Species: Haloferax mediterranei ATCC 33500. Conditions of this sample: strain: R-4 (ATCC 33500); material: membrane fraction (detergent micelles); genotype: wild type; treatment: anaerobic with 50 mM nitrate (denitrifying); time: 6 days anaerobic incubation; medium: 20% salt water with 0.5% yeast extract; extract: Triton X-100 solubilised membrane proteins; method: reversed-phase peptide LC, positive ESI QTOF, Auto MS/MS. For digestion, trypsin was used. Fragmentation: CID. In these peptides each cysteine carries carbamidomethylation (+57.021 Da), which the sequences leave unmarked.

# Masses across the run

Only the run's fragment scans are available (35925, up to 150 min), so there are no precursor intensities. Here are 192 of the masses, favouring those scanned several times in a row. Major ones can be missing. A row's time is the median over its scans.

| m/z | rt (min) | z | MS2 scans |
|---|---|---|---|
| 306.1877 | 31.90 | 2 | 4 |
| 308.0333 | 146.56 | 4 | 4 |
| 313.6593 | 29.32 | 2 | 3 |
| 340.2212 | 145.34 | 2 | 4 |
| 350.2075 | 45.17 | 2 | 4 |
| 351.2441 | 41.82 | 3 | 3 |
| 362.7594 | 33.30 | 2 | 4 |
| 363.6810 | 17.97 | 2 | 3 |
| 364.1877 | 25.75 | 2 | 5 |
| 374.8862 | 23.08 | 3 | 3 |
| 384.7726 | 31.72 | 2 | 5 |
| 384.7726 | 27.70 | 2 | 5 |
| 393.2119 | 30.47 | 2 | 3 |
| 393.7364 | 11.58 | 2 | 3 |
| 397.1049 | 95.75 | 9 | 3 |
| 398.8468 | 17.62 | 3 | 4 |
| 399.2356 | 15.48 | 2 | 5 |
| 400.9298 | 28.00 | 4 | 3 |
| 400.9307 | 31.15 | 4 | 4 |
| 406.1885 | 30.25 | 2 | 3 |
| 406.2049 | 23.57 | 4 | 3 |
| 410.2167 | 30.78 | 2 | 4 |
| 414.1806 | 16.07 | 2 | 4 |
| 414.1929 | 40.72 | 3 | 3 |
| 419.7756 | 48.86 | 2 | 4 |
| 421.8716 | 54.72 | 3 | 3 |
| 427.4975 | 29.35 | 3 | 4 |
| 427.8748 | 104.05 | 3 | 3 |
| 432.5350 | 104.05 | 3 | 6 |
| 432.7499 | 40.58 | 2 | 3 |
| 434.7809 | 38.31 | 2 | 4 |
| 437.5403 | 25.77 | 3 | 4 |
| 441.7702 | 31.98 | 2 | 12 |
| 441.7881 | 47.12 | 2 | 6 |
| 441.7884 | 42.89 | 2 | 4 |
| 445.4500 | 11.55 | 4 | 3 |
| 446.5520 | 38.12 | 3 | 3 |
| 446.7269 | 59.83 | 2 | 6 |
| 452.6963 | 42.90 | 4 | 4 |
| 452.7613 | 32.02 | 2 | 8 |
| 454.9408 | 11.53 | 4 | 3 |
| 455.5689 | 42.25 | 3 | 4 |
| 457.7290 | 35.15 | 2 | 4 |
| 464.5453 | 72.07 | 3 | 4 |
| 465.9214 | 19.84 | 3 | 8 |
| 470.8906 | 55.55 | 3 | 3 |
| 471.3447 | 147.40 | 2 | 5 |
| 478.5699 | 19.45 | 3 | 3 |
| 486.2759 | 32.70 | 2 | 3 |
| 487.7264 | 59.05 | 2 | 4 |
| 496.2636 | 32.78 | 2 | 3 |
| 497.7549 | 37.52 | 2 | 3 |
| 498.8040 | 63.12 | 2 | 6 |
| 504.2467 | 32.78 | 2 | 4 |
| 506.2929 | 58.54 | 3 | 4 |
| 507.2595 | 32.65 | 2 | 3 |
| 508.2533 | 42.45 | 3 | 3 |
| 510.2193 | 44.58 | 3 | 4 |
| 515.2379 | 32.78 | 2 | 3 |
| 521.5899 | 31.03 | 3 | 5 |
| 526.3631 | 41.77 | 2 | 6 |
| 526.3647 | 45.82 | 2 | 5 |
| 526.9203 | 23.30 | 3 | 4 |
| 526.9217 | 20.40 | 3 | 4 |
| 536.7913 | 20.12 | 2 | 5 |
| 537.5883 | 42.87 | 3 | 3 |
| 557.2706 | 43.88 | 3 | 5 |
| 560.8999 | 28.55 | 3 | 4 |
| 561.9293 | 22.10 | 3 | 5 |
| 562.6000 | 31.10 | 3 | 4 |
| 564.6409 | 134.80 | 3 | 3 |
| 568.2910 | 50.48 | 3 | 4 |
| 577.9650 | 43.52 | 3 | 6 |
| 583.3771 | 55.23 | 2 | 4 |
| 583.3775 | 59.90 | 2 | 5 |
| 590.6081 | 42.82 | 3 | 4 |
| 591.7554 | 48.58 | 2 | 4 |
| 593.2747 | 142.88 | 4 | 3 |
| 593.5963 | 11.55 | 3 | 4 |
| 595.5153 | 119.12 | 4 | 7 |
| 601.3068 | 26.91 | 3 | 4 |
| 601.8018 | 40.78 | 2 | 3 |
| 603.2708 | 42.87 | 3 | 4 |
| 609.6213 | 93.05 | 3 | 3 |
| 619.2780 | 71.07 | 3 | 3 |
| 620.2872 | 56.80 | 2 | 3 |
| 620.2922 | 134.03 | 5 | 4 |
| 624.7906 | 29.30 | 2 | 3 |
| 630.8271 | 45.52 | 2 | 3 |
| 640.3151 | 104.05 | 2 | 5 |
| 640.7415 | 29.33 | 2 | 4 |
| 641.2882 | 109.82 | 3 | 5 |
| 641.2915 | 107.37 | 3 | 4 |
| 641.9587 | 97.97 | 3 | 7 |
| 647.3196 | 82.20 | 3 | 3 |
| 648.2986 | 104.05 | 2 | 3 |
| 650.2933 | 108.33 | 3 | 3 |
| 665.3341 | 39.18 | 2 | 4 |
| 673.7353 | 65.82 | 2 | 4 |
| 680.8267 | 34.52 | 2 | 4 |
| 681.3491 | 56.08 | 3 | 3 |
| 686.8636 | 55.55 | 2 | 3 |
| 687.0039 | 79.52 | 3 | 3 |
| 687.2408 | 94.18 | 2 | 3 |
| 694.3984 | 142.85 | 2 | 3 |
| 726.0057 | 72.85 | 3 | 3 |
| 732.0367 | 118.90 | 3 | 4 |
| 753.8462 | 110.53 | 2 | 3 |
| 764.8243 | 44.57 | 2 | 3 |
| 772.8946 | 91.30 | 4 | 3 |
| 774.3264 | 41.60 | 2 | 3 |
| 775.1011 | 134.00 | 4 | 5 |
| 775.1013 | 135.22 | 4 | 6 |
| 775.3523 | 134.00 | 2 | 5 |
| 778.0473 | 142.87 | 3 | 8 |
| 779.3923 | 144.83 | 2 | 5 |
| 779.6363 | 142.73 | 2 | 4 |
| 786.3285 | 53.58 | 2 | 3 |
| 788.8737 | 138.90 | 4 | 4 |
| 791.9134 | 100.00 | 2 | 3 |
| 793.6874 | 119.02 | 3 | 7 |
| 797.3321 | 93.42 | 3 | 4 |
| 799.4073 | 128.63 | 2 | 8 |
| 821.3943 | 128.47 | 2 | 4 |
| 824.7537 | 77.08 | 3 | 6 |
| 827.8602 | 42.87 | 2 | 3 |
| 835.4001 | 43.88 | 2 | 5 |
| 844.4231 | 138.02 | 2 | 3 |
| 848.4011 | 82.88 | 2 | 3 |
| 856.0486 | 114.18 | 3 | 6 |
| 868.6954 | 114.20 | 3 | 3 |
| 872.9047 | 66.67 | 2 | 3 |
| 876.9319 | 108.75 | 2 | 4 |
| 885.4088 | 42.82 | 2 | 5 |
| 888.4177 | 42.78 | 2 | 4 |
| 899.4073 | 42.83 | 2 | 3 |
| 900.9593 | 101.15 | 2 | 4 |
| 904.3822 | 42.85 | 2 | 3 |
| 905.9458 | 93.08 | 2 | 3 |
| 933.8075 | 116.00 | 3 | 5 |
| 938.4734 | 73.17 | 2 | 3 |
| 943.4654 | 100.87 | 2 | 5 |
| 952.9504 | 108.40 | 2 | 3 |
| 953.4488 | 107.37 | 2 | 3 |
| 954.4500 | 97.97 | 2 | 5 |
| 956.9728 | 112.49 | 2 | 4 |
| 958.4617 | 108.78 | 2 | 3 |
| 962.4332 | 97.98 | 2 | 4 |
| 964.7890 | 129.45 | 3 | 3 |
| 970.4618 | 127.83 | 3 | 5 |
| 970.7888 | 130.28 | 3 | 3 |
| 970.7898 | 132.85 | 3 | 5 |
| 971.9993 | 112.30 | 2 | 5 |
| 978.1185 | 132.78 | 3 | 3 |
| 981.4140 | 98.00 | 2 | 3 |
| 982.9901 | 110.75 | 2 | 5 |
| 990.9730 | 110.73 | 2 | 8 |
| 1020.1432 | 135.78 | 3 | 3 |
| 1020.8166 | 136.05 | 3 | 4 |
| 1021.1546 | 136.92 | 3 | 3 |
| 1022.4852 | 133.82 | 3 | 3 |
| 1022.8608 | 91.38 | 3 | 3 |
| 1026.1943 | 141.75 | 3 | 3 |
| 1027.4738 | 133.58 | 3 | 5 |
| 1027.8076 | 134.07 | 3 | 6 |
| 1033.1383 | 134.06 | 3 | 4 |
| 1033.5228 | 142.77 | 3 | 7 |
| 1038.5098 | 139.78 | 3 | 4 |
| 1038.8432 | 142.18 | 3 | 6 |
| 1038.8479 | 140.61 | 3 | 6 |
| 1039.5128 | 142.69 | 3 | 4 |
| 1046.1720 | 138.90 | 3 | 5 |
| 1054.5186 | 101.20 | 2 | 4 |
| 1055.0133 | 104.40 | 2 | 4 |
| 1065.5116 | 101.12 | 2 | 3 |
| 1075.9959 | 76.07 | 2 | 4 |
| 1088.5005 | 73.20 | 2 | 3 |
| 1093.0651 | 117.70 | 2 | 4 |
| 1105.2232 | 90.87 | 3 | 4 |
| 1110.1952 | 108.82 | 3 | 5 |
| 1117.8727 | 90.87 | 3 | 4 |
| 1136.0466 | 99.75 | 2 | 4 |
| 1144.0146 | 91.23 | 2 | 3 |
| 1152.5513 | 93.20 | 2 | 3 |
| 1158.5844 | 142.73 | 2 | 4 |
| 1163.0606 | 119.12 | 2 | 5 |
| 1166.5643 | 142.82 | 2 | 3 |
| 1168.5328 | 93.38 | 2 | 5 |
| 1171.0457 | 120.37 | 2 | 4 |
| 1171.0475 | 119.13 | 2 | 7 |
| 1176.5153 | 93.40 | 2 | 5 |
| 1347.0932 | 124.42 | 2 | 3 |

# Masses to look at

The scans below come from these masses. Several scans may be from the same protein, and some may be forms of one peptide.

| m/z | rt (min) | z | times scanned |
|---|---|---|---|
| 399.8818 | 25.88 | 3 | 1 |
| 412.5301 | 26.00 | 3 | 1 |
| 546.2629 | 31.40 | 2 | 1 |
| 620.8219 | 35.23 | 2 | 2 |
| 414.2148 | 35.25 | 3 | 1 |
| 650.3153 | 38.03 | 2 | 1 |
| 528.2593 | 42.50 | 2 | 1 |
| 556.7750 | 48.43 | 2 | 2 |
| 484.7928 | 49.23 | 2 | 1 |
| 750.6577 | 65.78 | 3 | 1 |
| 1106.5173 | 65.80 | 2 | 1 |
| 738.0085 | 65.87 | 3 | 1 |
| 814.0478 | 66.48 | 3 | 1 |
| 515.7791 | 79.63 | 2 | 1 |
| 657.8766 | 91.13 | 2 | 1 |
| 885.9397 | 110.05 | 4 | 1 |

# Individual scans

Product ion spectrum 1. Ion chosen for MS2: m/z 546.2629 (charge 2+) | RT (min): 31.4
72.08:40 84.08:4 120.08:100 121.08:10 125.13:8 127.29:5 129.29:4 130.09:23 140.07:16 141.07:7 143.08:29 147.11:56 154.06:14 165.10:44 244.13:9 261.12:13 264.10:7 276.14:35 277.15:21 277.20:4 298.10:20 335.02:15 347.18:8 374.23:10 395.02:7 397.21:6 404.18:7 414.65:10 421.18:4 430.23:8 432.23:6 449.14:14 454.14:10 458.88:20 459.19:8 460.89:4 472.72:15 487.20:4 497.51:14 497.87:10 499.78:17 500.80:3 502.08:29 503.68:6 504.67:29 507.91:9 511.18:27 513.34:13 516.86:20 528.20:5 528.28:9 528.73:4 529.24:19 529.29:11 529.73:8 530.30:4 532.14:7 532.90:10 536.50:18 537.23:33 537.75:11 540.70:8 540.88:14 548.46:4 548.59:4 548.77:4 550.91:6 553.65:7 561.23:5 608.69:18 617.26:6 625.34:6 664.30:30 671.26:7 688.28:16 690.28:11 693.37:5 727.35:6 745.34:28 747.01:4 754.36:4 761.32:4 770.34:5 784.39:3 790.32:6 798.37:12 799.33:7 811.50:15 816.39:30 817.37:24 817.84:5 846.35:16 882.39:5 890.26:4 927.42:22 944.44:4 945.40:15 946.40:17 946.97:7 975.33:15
Best candidate: FQAGYEAGVK with a sodium ion in place of a proton (+21.982 Da); the site is not settled
Reliability: 90%
Protein: ABC transporter (HFX_1477, I3R4M5)
Matched peaks: immonium V 72.08, immonium F 120.08, immonium F M+1 121.08, y1-NH3 130.09, y1 147.11, b2 276.14, y4 374.23, y9^2 472.72, precursor-NH3^2 537.75, y7-H2O 727.35, y7 745.34, y8-H2O 798.37, y8 816.39, b8 846.35, y9-NH3 927.42, y9 944.44, b9 945.40, b9 M+1 946.40

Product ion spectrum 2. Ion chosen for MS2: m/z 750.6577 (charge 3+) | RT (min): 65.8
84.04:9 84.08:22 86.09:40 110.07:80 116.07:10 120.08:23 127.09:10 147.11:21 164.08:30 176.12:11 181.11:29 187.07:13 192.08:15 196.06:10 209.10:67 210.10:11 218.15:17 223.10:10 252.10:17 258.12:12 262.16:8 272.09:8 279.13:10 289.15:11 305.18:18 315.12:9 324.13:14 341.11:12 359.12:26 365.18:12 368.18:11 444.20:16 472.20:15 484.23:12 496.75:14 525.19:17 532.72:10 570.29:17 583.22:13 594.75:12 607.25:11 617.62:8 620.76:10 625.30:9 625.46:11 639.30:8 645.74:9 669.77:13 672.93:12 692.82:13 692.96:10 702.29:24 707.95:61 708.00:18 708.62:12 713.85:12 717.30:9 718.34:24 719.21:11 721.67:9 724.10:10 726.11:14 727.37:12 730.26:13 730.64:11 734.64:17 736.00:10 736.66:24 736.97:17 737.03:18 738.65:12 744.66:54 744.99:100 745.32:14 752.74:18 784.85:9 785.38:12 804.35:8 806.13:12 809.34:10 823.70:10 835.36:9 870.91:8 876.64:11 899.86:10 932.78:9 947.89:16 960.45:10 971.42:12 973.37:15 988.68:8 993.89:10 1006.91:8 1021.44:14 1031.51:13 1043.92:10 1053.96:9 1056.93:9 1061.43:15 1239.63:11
Best candidate: no reliable match

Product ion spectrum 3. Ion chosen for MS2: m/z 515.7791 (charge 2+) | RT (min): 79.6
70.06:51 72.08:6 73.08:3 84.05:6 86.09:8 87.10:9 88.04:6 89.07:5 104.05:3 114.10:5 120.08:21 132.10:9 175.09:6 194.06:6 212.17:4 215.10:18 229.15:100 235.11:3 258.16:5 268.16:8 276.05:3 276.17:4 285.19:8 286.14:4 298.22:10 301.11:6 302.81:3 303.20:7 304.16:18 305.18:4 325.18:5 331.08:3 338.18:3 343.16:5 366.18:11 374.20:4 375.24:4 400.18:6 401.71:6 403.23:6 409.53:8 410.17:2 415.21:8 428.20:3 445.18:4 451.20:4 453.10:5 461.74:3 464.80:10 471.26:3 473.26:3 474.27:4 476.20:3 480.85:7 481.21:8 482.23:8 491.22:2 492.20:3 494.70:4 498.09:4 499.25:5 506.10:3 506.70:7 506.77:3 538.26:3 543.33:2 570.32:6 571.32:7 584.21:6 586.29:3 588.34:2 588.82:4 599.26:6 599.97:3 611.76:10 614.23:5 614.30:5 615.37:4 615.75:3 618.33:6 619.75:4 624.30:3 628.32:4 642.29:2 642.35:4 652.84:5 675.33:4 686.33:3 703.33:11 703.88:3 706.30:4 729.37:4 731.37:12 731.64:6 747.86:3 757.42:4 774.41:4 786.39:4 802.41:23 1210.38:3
Best candidate: VGFVGGVDAPL
Reliability: 90%
Protein: ABC transporter (HFX_1477, I3R4M5)
Matched peaks: immonium P 70.06, immonium V 72.08, immonium L/I 86.09, immonium F 120.08, y1 132.10, y2 229.15, a3 276.17, VDA internal 286.14, b3 304.16, b4 403.23, y4 415.21, precursor-H2O^2 506.77, y7 628.32, b8 731.37, a9 774.41, b9 802.41

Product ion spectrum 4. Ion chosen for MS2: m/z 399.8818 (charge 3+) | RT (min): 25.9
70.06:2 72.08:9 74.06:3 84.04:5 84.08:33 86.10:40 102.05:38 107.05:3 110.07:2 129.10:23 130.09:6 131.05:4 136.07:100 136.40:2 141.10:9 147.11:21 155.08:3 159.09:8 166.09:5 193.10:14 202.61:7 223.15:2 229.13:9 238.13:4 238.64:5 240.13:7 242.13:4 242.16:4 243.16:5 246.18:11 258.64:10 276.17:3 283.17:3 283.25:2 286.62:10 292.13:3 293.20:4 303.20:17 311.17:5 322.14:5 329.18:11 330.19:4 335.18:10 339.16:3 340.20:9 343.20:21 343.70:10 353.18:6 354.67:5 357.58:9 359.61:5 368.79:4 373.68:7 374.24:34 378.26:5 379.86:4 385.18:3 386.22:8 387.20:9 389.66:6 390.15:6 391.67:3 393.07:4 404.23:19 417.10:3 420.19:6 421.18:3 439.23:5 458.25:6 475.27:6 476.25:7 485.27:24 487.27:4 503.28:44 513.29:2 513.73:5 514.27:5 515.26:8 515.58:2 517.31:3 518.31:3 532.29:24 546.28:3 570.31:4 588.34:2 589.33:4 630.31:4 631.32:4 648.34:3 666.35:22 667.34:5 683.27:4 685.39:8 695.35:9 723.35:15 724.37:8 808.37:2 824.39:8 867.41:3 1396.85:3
Best candidate: KFQAGYEAGVK
Reliability: 99%
Protein: ABC transporter (HFX_1477, I3R4M5)
Matched peaks: immonium V 72.08, immonium K-NH3 84.08, immonium E 102.05, y1-H2O 129.10, y1-NH3 130.09, immonium Y 136.07, y1 147.11, b4-H2O^2 229.13, y2 246.18, b2 276.17, y3 303.20, y7-H2O^2 353.18, y4 374.24, b3-H2O 386.22, b3-NH3 387.20, b3 404.23, QAGY internal 420.19, b4 475.27, y5-H2O 485.27, y5 503.28, b5-H2O 514.27, b5-NH3 515.26, b5 532.29, y6-H2O 648.34, y6 666.35, b6 695.35, y7 723.35, b7 824.39

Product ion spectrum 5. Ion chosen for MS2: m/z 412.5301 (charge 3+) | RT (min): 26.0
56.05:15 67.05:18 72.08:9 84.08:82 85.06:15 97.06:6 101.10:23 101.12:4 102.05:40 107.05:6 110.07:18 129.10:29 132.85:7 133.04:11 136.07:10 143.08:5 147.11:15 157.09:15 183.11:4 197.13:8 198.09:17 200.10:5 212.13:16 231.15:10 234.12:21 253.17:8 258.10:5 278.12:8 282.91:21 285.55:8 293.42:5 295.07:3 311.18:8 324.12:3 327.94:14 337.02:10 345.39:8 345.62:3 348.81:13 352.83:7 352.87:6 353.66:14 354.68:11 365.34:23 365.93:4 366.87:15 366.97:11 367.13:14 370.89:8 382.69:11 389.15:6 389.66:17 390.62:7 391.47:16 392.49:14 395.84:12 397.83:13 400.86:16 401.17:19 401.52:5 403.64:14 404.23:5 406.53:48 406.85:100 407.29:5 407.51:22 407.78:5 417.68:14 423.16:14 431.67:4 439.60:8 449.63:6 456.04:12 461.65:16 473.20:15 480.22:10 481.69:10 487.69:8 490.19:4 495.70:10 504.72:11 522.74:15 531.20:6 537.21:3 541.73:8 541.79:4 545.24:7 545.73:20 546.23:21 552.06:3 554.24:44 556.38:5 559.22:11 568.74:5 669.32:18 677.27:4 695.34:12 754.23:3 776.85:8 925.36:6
Best candidate: not identified

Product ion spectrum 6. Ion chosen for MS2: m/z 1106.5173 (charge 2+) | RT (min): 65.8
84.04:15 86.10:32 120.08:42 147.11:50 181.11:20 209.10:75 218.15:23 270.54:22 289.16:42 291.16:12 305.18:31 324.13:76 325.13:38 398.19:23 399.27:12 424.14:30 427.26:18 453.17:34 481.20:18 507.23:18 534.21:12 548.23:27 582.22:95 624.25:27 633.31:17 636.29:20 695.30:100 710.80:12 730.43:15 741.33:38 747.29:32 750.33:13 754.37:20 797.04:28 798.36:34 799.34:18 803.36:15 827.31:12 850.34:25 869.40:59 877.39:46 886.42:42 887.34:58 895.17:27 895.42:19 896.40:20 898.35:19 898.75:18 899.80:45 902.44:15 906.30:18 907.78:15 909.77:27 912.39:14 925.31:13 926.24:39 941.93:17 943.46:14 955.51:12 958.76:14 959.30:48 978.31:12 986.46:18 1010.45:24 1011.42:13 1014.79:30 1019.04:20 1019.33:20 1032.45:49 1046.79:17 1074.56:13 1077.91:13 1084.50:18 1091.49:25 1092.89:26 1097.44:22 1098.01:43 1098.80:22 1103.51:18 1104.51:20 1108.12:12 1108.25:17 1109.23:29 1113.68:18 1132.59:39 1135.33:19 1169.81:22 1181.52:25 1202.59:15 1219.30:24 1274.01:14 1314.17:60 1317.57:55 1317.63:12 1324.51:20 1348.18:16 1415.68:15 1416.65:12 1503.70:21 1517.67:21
Best candidate: HADEEITVDVAYAGSFSDSAK
Reliability: 90%
Protein: ABC transporter (HFX_1477, I3R4M5)
Matched peaks: immonium L/I 86.10, immonium F 120.08, y1 147.11, a2 181.11, b2 209.10, y2 218.15, y3 305.18, b3 324.13, b4 453.17, b5 582.22, y6-H2O 636.29, b6 695.30, y7 741.33, y8 798.36, y9 869.40, b8 895.42, b9 1010.45, y10 1032.45, b10-H2O 1091.49, precursor-NH3^2 1098.01, y11 1103.51, y11 M+1 1104.51, y12 1202.59, y14 1416.65

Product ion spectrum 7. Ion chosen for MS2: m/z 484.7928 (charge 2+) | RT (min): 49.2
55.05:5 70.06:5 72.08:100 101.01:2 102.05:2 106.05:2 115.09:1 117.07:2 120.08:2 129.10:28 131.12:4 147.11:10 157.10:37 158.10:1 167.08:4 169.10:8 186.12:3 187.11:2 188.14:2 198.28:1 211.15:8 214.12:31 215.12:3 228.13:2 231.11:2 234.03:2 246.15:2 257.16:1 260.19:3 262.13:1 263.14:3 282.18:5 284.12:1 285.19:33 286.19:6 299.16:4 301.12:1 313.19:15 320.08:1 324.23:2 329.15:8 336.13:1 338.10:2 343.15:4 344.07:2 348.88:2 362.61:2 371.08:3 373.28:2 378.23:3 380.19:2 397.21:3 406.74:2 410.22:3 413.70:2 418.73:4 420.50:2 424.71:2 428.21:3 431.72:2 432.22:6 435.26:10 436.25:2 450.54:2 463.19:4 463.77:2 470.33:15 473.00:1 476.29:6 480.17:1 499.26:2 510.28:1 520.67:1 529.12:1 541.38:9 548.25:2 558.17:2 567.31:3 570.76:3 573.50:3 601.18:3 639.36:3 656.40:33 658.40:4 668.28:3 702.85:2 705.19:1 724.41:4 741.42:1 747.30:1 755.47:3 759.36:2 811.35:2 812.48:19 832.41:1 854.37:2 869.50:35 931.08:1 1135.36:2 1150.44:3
Best candidate: VGGVDAPLIK
Reliability: 99%
Protein: ABC transporter (HFX_1477, I3R4M5)
Matched peaks: immonium P 70.06, immonium V 72.08, a2 129.10, y1 147.11, b2 157.10, AP internal 169.10, a3 186.12, b3 214.12, y2 260.19, APL internal 282.18, a4 285.19, b4 313.19, PLI internal 324.23, y3 373.28, y7^2 378.23, DAPL internal 397.21, y8^2 406.74, b5 428.21, y9^2 435.26, y4 470.33, precursor-NH3^2 476.29, b6 499.26, y5 541.38, y6-NH3 639.36, y6 656.40, y7 755.47, y8 812.48, y9 869.50

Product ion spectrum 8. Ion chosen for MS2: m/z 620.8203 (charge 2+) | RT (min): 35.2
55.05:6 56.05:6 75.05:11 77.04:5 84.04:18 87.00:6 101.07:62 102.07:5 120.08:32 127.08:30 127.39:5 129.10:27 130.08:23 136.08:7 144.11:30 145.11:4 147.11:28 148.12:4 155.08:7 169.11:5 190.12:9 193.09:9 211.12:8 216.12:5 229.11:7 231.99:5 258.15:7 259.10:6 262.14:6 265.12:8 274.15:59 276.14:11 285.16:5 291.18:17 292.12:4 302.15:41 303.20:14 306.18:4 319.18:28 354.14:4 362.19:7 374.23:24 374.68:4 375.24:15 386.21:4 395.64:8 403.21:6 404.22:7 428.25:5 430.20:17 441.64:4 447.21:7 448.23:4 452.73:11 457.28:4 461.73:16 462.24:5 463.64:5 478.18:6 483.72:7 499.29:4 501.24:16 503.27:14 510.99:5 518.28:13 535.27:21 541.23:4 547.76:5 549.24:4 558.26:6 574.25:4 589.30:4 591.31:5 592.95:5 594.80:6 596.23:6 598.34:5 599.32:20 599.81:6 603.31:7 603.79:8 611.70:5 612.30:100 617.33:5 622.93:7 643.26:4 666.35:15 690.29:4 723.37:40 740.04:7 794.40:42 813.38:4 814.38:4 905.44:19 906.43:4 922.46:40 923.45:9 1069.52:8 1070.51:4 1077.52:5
Best candidate: GKEIAVSMYDK
Reliability: 90%
Protein: ABC transporter (HFX_1477, I3R4M5)
Matched peaks: immonium E-H2O 84.04, y1-NH3 130.08, immonium Y 136.08, y1 147.11, y2 262.14, b4 428.25, b5 499.29, b10^2 547.76, b6 598.34, precursor-NH3^2 612.30, y5 643.26, y7 813.38

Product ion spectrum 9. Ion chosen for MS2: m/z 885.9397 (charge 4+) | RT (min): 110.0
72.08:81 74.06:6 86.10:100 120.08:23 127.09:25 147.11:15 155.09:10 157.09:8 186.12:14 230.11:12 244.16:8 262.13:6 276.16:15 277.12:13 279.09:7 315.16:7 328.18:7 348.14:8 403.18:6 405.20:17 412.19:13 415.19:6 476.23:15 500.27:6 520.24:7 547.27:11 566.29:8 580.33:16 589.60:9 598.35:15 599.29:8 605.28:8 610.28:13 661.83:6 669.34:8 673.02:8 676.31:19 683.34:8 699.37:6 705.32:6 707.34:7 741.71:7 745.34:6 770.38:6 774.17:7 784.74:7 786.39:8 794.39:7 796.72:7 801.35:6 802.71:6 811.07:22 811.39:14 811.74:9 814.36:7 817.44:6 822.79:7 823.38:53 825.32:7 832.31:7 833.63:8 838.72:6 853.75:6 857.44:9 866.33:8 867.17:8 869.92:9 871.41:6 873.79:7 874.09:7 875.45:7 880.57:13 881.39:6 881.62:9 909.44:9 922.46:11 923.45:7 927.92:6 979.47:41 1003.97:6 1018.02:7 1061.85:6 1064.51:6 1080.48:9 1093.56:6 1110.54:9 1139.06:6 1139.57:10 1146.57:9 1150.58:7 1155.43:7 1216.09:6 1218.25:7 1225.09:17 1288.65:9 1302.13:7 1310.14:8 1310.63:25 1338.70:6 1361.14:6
Best candidate: GKEIAVSMYDK[Carbamyl]GADIVYHAAGATGLGVFEAAEEK
Reliability: 30%
Not ruled out: something unlisted 70%
Protein: ABC transporter (HFX_1477, I3R4M5), if the peptide is right
Matched peaks: immonium V 72.08, y1^2 74.06, immonium L/I 86.10, immonium F 120.08, y1 147.11, b2 186.12, GAT internal 230.11, y2 276.16, FE internal 277.12, b3 315.16, y7-H2O^2 403.18, y3 405.20, y7^2 412.19, DK[Carbamyl]GA internal 415.19, y4 476.23, y5 547.27, y11-H2O^2 566.29, b6-H2O 580.33, b6 598.35, b12^2 661.83, y6 676.31, b15^2 811.39, y7 823.38, y8 922.46, b9 979.47, b21^2 1110.54, b24-H2O^2 1216.09, b24^2 1225.09, b26^2 1310.14

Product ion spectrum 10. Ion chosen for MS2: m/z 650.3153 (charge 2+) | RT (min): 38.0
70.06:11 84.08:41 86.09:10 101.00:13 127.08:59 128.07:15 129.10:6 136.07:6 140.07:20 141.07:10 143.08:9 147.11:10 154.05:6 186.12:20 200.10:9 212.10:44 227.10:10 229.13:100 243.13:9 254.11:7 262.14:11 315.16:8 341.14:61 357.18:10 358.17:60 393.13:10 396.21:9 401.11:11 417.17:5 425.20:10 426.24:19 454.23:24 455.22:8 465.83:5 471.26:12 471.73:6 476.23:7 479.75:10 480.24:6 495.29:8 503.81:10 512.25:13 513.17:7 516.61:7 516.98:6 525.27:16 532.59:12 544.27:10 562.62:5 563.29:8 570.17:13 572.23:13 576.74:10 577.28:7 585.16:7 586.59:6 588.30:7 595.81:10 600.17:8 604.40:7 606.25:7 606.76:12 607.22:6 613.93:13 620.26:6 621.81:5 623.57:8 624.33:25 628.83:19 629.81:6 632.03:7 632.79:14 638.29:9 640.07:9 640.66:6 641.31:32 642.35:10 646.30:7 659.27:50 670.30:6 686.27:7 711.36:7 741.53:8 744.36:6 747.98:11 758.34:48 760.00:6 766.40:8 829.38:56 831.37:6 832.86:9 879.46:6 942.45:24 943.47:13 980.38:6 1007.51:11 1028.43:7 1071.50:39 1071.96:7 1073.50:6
Best candidate: GK[Carbamyl]EIAVSM[Oxidation]YDK
Reliability: 90%
Protein: ABC transporter (HFX_1477, I3R4M5)
Matched peaks: immonium K-NH3 84.08, immonium L/I 86.09, y1 147.11, b2-NH3 212.10, b2 229.13, y2 262.14, b3-NH3 341.14, b3 358.17, b4-NH3 454.23, b4 471.26, y8^2 471.73, b5-NH3 525.27, y10^2 621.81, b6-NH3 624.33, precursor-H2O^2 641.31, y5 659.27, b7-NH3 711.36, y6 758.34, y7 829.38, y8 942.45, y9 1071.50

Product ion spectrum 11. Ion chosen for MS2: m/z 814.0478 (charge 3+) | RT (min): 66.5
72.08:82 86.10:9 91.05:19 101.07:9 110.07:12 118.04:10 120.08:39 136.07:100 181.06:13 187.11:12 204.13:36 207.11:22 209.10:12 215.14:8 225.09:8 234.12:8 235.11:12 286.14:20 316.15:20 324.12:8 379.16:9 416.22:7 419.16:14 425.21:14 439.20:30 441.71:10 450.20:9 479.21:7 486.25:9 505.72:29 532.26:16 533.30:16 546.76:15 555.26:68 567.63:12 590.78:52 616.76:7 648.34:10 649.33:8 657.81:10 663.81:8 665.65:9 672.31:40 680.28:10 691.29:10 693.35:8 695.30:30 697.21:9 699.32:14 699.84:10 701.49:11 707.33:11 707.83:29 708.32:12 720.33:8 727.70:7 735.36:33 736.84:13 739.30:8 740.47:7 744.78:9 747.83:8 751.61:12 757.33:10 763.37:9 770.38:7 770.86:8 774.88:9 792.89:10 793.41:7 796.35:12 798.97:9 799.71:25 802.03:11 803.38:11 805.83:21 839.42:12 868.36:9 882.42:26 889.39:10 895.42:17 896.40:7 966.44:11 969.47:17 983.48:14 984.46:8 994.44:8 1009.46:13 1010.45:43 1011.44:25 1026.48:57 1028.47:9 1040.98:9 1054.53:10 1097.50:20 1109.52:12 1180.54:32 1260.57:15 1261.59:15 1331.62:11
Against scan 6, the neutral mass is about 228.10 Da heavier. The peaks in common include that scan's b2, b6, b8 and b9. Moved by the same mass: scan 6's y8 to 1026.48 (y10 here), y9 to 1097.50 (y11 here), y10 to 1260.57 (y12 here), y11 to 1331.62 (y13 here).
Best candidate: HADEEITVDVAYAGSFSDSAK[Carbamyl]GK
Reliability: 80%
Not ruled out: HADEEITVDVAYAGSFSDSAKGK[Carbamyl] 5%
Protein: ABC transporter (HFX_1477, I3R4M5)
Matched peaks for the first candidate: immonium V 72.08, immonium L/I 86.10, immonium H 110.07, immonium F 120.08, immonium Y 136.07, y2-NH3 187.11, y2 204.13, b2 209.10, AY internal 235.11, DVA internal 286.14, y6-NH3^2 316.15, b3 324.12, YAGS internal 379.16, b8-H2O^2 439.20, y8^2 441.71, b9^2 505.72, y5 533.30, b10^2 555.26, b11^2 590.78, y6 648.34, y13-NH3^2 657.81, b12^2 672.31, b6 695.30, y14-NH3^2 707.33, b13^2 707.83, y7 735.36, b15-H2O^2 770.86, b7 796.35, y8 882.42, b8 895.42, y9 969.47, y10-NH3 1009.46, b9 1010.45, y10 1026.48, y11 1097.50, b10 1109.52, b11 1180.54, y12 1260.57, y13 1331.62

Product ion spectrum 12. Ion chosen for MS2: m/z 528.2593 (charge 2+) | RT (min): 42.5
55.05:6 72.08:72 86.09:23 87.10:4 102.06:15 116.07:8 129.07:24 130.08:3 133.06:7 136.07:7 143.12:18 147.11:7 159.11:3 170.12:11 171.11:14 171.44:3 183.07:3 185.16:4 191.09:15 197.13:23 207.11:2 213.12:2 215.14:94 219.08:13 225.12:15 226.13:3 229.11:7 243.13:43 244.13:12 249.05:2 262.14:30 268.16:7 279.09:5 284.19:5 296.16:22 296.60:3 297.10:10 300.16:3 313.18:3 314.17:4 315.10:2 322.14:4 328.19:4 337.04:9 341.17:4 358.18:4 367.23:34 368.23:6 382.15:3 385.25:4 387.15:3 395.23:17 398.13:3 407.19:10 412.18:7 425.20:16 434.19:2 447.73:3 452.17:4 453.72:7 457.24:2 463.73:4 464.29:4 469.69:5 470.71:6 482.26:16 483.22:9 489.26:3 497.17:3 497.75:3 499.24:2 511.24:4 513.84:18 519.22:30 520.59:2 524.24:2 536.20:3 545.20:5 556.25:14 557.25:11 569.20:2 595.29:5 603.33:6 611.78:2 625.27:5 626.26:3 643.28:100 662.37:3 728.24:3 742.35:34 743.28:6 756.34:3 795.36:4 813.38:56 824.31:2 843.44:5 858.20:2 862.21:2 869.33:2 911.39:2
Against scan 8, this peptide measures about 185.12 Da lighter. Shared peaks include that scan's y1, y2, y5 and y7. Moved by the same mass: scan 8's b5 to 314.17 (b3 here).
Best candidate: EIAVSMYDK
Reliability: 99%
Protein: ABC transporter (HFX_1477, I3R4M5)
Matched peaks: immonium V 72.08, immonium L/I 86.09, immonium L/I M+1 87.10, a1 102.06, immonium Y 136.07, AV-CO internal 143.12, y1 147.11, AV internal 171.11, SM-CO internal 191.09, a2 215.14, SM internal 219.08, b2-H2O 225.12, b2 243.13, y2-H2O 244.13, y2 262.14, b3-H2O 296.16, b3 314.17, y5^2 322.14, b4-H2O 395.23, y7^2 407.19, y3 425.20, y8^2 463.73, b5-H2O 482.26, SMYD internal 497.17, y4 556.25, y5-H2O 625.27, y5-NH3 626.26, y5 643.28, y6 742.35, y7-H2O 795.36, y7 813.38

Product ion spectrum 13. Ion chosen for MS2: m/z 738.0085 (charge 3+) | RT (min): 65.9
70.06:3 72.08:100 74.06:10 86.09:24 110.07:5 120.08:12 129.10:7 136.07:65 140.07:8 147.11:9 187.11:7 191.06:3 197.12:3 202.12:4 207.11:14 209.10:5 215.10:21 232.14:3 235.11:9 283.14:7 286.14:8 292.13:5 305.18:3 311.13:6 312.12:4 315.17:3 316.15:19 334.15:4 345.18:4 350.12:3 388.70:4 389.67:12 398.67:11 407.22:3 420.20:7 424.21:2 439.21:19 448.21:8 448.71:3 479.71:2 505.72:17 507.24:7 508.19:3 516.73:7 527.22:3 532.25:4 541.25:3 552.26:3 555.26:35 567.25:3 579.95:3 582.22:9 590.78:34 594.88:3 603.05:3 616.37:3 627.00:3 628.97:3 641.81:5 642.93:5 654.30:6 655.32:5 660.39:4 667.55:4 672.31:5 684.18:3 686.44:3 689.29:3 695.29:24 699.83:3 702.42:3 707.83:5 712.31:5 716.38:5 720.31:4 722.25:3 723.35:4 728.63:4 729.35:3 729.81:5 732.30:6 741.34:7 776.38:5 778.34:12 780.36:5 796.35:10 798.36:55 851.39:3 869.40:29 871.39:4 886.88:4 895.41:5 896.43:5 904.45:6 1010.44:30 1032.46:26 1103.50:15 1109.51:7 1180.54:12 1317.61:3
Same neutral mass as scan 6, at another charge and at about the same time. The peaks in common include that scan's b8, b9, y3, y7, y8, y9, y10 and y11.
Best candidate: HADEEITVDVAYAGSFSDSAK
Reliability: 99%
Protein: ABC transporter (HFX_1477, I3R4M5)
Matched peaks: immonium V 72.08, y1^2 74.06, immonium L/I 86.09, immonium Y 136.07, b2 209.10, DVA internal 286.14, YAG internal 292.13, y3 305.18, b7-H2O^2 389.67, b7^2 398.67, y4 420.20, b8-H2O^2 439.21, b8^2 448.21, b9^2 505.72, y5 507.24, y10^2 516.73, y11^2 552.26, b10^2 555.26, b5 582.22, b11^2 590.78, y6 654.30, b12^2 672.31, b6 695.29, y14-H2O^2 699.83, b13^2 707.83, y7 741.34, b7-H2O 778.34, y8-H2O 780.36, b7 796.35, y8 798.36, y9-H2O 851.39, y9 869.40, b8 895.41, b9 1010.44, y10 1032.46, y11 1103.50, b10 1109.51, b11 1180.54, y13 1317.61

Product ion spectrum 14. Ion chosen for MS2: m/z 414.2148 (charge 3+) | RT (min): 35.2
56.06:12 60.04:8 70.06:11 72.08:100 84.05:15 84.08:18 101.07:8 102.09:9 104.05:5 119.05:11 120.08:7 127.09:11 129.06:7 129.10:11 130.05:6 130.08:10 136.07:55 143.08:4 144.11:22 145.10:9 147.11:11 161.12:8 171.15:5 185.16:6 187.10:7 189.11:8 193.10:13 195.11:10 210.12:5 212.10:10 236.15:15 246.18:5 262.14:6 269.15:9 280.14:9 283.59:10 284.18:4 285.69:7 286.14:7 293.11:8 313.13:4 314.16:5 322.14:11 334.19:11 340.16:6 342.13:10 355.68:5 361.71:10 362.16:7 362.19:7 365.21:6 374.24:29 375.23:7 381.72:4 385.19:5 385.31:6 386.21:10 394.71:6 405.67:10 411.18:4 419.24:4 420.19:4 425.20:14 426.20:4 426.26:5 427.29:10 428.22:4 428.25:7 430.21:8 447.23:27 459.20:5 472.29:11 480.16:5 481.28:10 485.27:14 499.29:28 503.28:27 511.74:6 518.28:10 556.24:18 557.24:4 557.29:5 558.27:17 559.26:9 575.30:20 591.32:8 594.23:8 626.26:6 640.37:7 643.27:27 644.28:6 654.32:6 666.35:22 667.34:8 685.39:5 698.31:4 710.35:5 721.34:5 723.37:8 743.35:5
The same neutral mass as scan 8, in a different charge state and at about the same time. Recurring here: scan 8's b4, b5, y1, y2 and y5.
Best candidate: GKEIAVSMYDK
Reliability: 99%
Protein: ABC transporter (HFX_1477, I3R4M5)
Matched peaks: immonium S 60.04, immonium V 72.08, immonium E-H2O 84.05, immonium K-NH3 84.08, immonium M 104.05, y1-H2O 129.10, immonium Y 136.07, y1 147.11, y2 262.14, y5-H2O^2 313.13, y5^2 322.14, b7-H2O^2 334.19, y3 425.20, b4 428.25, b5-H2O 481.28, b5 499.29, y4 556.24, y5-NH3 626.26, y5 643.27, b7 685.39

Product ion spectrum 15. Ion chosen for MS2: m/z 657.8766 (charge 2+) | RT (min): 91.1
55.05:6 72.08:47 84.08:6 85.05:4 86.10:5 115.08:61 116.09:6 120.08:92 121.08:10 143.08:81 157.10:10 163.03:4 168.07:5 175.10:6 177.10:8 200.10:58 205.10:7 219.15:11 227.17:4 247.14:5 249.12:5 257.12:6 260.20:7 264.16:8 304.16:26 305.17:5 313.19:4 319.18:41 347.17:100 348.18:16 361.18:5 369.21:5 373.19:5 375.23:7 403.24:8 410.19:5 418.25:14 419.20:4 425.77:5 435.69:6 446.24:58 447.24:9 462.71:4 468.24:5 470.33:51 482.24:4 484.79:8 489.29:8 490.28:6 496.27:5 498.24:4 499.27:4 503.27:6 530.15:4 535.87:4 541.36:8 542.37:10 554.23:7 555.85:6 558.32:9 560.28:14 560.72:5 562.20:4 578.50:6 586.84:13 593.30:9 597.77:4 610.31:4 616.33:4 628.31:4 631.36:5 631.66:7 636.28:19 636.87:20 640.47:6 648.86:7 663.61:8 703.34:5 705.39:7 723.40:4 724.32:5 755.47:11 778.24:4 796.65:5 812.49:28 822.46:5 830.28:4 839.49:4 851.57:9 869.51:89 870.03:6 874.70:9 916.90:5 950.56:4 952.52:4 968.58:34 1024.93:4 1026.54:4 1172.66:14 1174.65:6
Compared with scan 7, this peptide measures about 346.17 Da heavier. The peaks in common include scan 7's y2, y4, y5, y7, y8 and y9. Shifted by that mass: scan 7's b3 to 560.28 (b6 here).
Best candidate: [Carbamyl]-VGFVGGVDAPLIK
Reliability: 90%
Protein: ABC transporter (HFX_1477, I3R4M5)
Matched peaks: immonium V 72.08, immonium L/I 86.10, a1 115.08, immonium F 120.08, immonium F M+1 121.08, b1 143.08, VG internal 157.10, GF-CO internal 177.10, b2 200.10, GF internal 205.10, FV-CO internal 219.15, FV internal 247.14, y2 260.20, GFV internal 304.16, VGGV internal 313.19, a3 319.18, b3 347.17, b4 446.24, y4 470.33, y10^2 484.79, y5 541.36, y11^2 558.32, b6 560.28, y12^2 586.84, precursor-H2O^2 648.86, y7 755.47, y8 812.49, y9 869.51, y10-H2O 950.56, y10 968.58, y12 1172.66

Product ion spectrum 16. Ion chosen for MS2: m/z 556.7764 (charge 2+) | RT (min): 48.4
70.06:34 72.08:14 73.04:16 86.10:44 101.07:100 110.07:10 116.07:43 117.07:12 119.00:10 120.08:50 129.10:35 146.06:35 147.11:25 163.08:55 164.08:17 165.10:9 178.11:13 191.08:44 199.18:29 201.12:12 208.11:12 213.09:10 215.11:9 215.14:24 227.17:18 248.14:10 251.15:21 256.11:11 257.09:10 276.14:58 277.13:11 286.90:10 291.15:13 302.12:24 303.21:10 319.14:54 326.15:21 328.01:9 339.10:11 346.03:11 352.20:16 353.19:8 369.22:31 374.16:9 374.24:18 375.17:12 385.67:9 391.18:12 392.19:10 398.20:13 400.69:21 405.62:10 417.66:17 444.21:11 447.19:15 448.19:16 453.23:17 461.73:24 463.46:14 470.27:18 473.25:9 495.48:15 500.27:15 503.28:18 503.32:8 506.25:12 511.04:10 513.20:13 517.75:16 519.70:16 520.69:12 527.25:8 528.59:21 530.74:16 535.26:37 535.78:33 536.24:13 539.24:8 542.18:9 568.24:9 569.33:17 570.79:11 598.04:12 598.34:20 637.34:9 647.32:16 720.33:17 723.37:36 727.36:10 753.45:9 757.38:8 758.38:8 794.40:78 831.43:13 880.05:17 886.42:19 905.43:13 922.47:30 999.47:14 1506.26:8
Compared with scan 4, the neutral mass is about 85.09 Da lighter. Recurring here: scan 4's y1, y3, y4, y5 and y7. Moved by the same mass: scan 4's b2 to 191.08 (b1 here), b3 to 319.14 (b2 here), b5 to 447.19 (b4 here).
Best candidate: [Carbamyl]-FQAGYEAGVK
Reliability: 90%
Protein: ABC transporter (HFX_1477, I3R4M5)
Matched peaks: immonium V 72.08, immonium Q 101.07, immonium F 120.08, y1-H2O 129.10, y1 147.11, a1 163.08, b1 191.08, a2 291.15, b2-NH3 302.12, y3 303.21, b2 319.14, y7-H2O^2 353.19, y4 374.24, b4 447.19, y9-NH3^2 453.23, y9^2 461.73, y5 503.28, y7 723.37, y8 794.40, y9-NH3 905.43, y9 922.47

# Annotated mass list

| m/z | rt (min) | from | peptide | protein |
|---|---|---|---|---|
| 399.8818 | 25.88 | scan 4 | KFQAGYEAGVK | ABC transporter (I3R4M5) |
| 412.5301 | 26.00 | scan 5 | unknown | - |
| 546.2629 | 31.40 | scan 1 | FQAGYEAGVK with a sodium ion in place of a proton (+21.982 Da); the site is not settled | ABC transporter (I3R4M5) |
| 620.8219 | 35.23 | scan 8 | GKEIAVSMYDK | ABC transporter (I3R4M5) |
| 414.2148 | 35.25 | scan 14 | GKEIAVSMYDK | ABC transporter (I3R4M5) |
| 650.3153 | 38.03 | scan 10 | GK[Carbamyl]EIAVSM[Oxidation]YDK | ABC transporter (I3R4M5) |
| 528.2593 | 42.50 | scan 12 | EIAVSMYDK | ABC transporter (I3R4M5) |
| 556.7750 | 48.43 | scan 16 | [Carbamyl]-FQAGYEAGVK | ABC transporter (I3R4M5) |
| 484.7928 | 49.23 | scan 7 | VGGVDAPLIK | ABC transporter (I3R4M5) |
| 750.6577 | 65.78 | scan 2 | unknown | - |
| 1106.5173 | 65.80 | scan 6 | HADEEITVDVAYAGSFSDSAK | ABC transporter (I3R4M5) |
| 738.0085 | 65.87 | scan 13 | HADEEITVDVAYAGSFSDSAK | ABC transporter (I3R4M5) |
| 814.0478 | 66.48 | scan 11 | HADEEITVDVAYAGSFSDSAK[Carbamyl]GK (site uncertain) | ABC transporter (I3R4M5) |
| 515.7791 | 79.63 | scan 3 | VGFVGGVDAPL | ABC transporter (I3R4M5) |
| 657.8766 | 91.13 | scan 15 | [Carbamyl]-VGFVGGVDAPLIK | ABC transporter (I3R4M5) |
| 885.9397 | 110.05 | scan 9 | GKEIAVSMYDK[Carbamyl]GADIVYHAAGATGLGVFEAAEEK (only a guess) | ABC transporter (I3R4M5), if the peptide is right |

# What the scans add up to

- Scans 1, 3, 4, 6, 7, 8, 10, 11, 12, 13, 14, 15 and 16: 9 peptides of ABC transporter (HFX_1477, I3R4M5). These scans cover residues 196-251 of its 374 residues. Scan 9 may belong here too.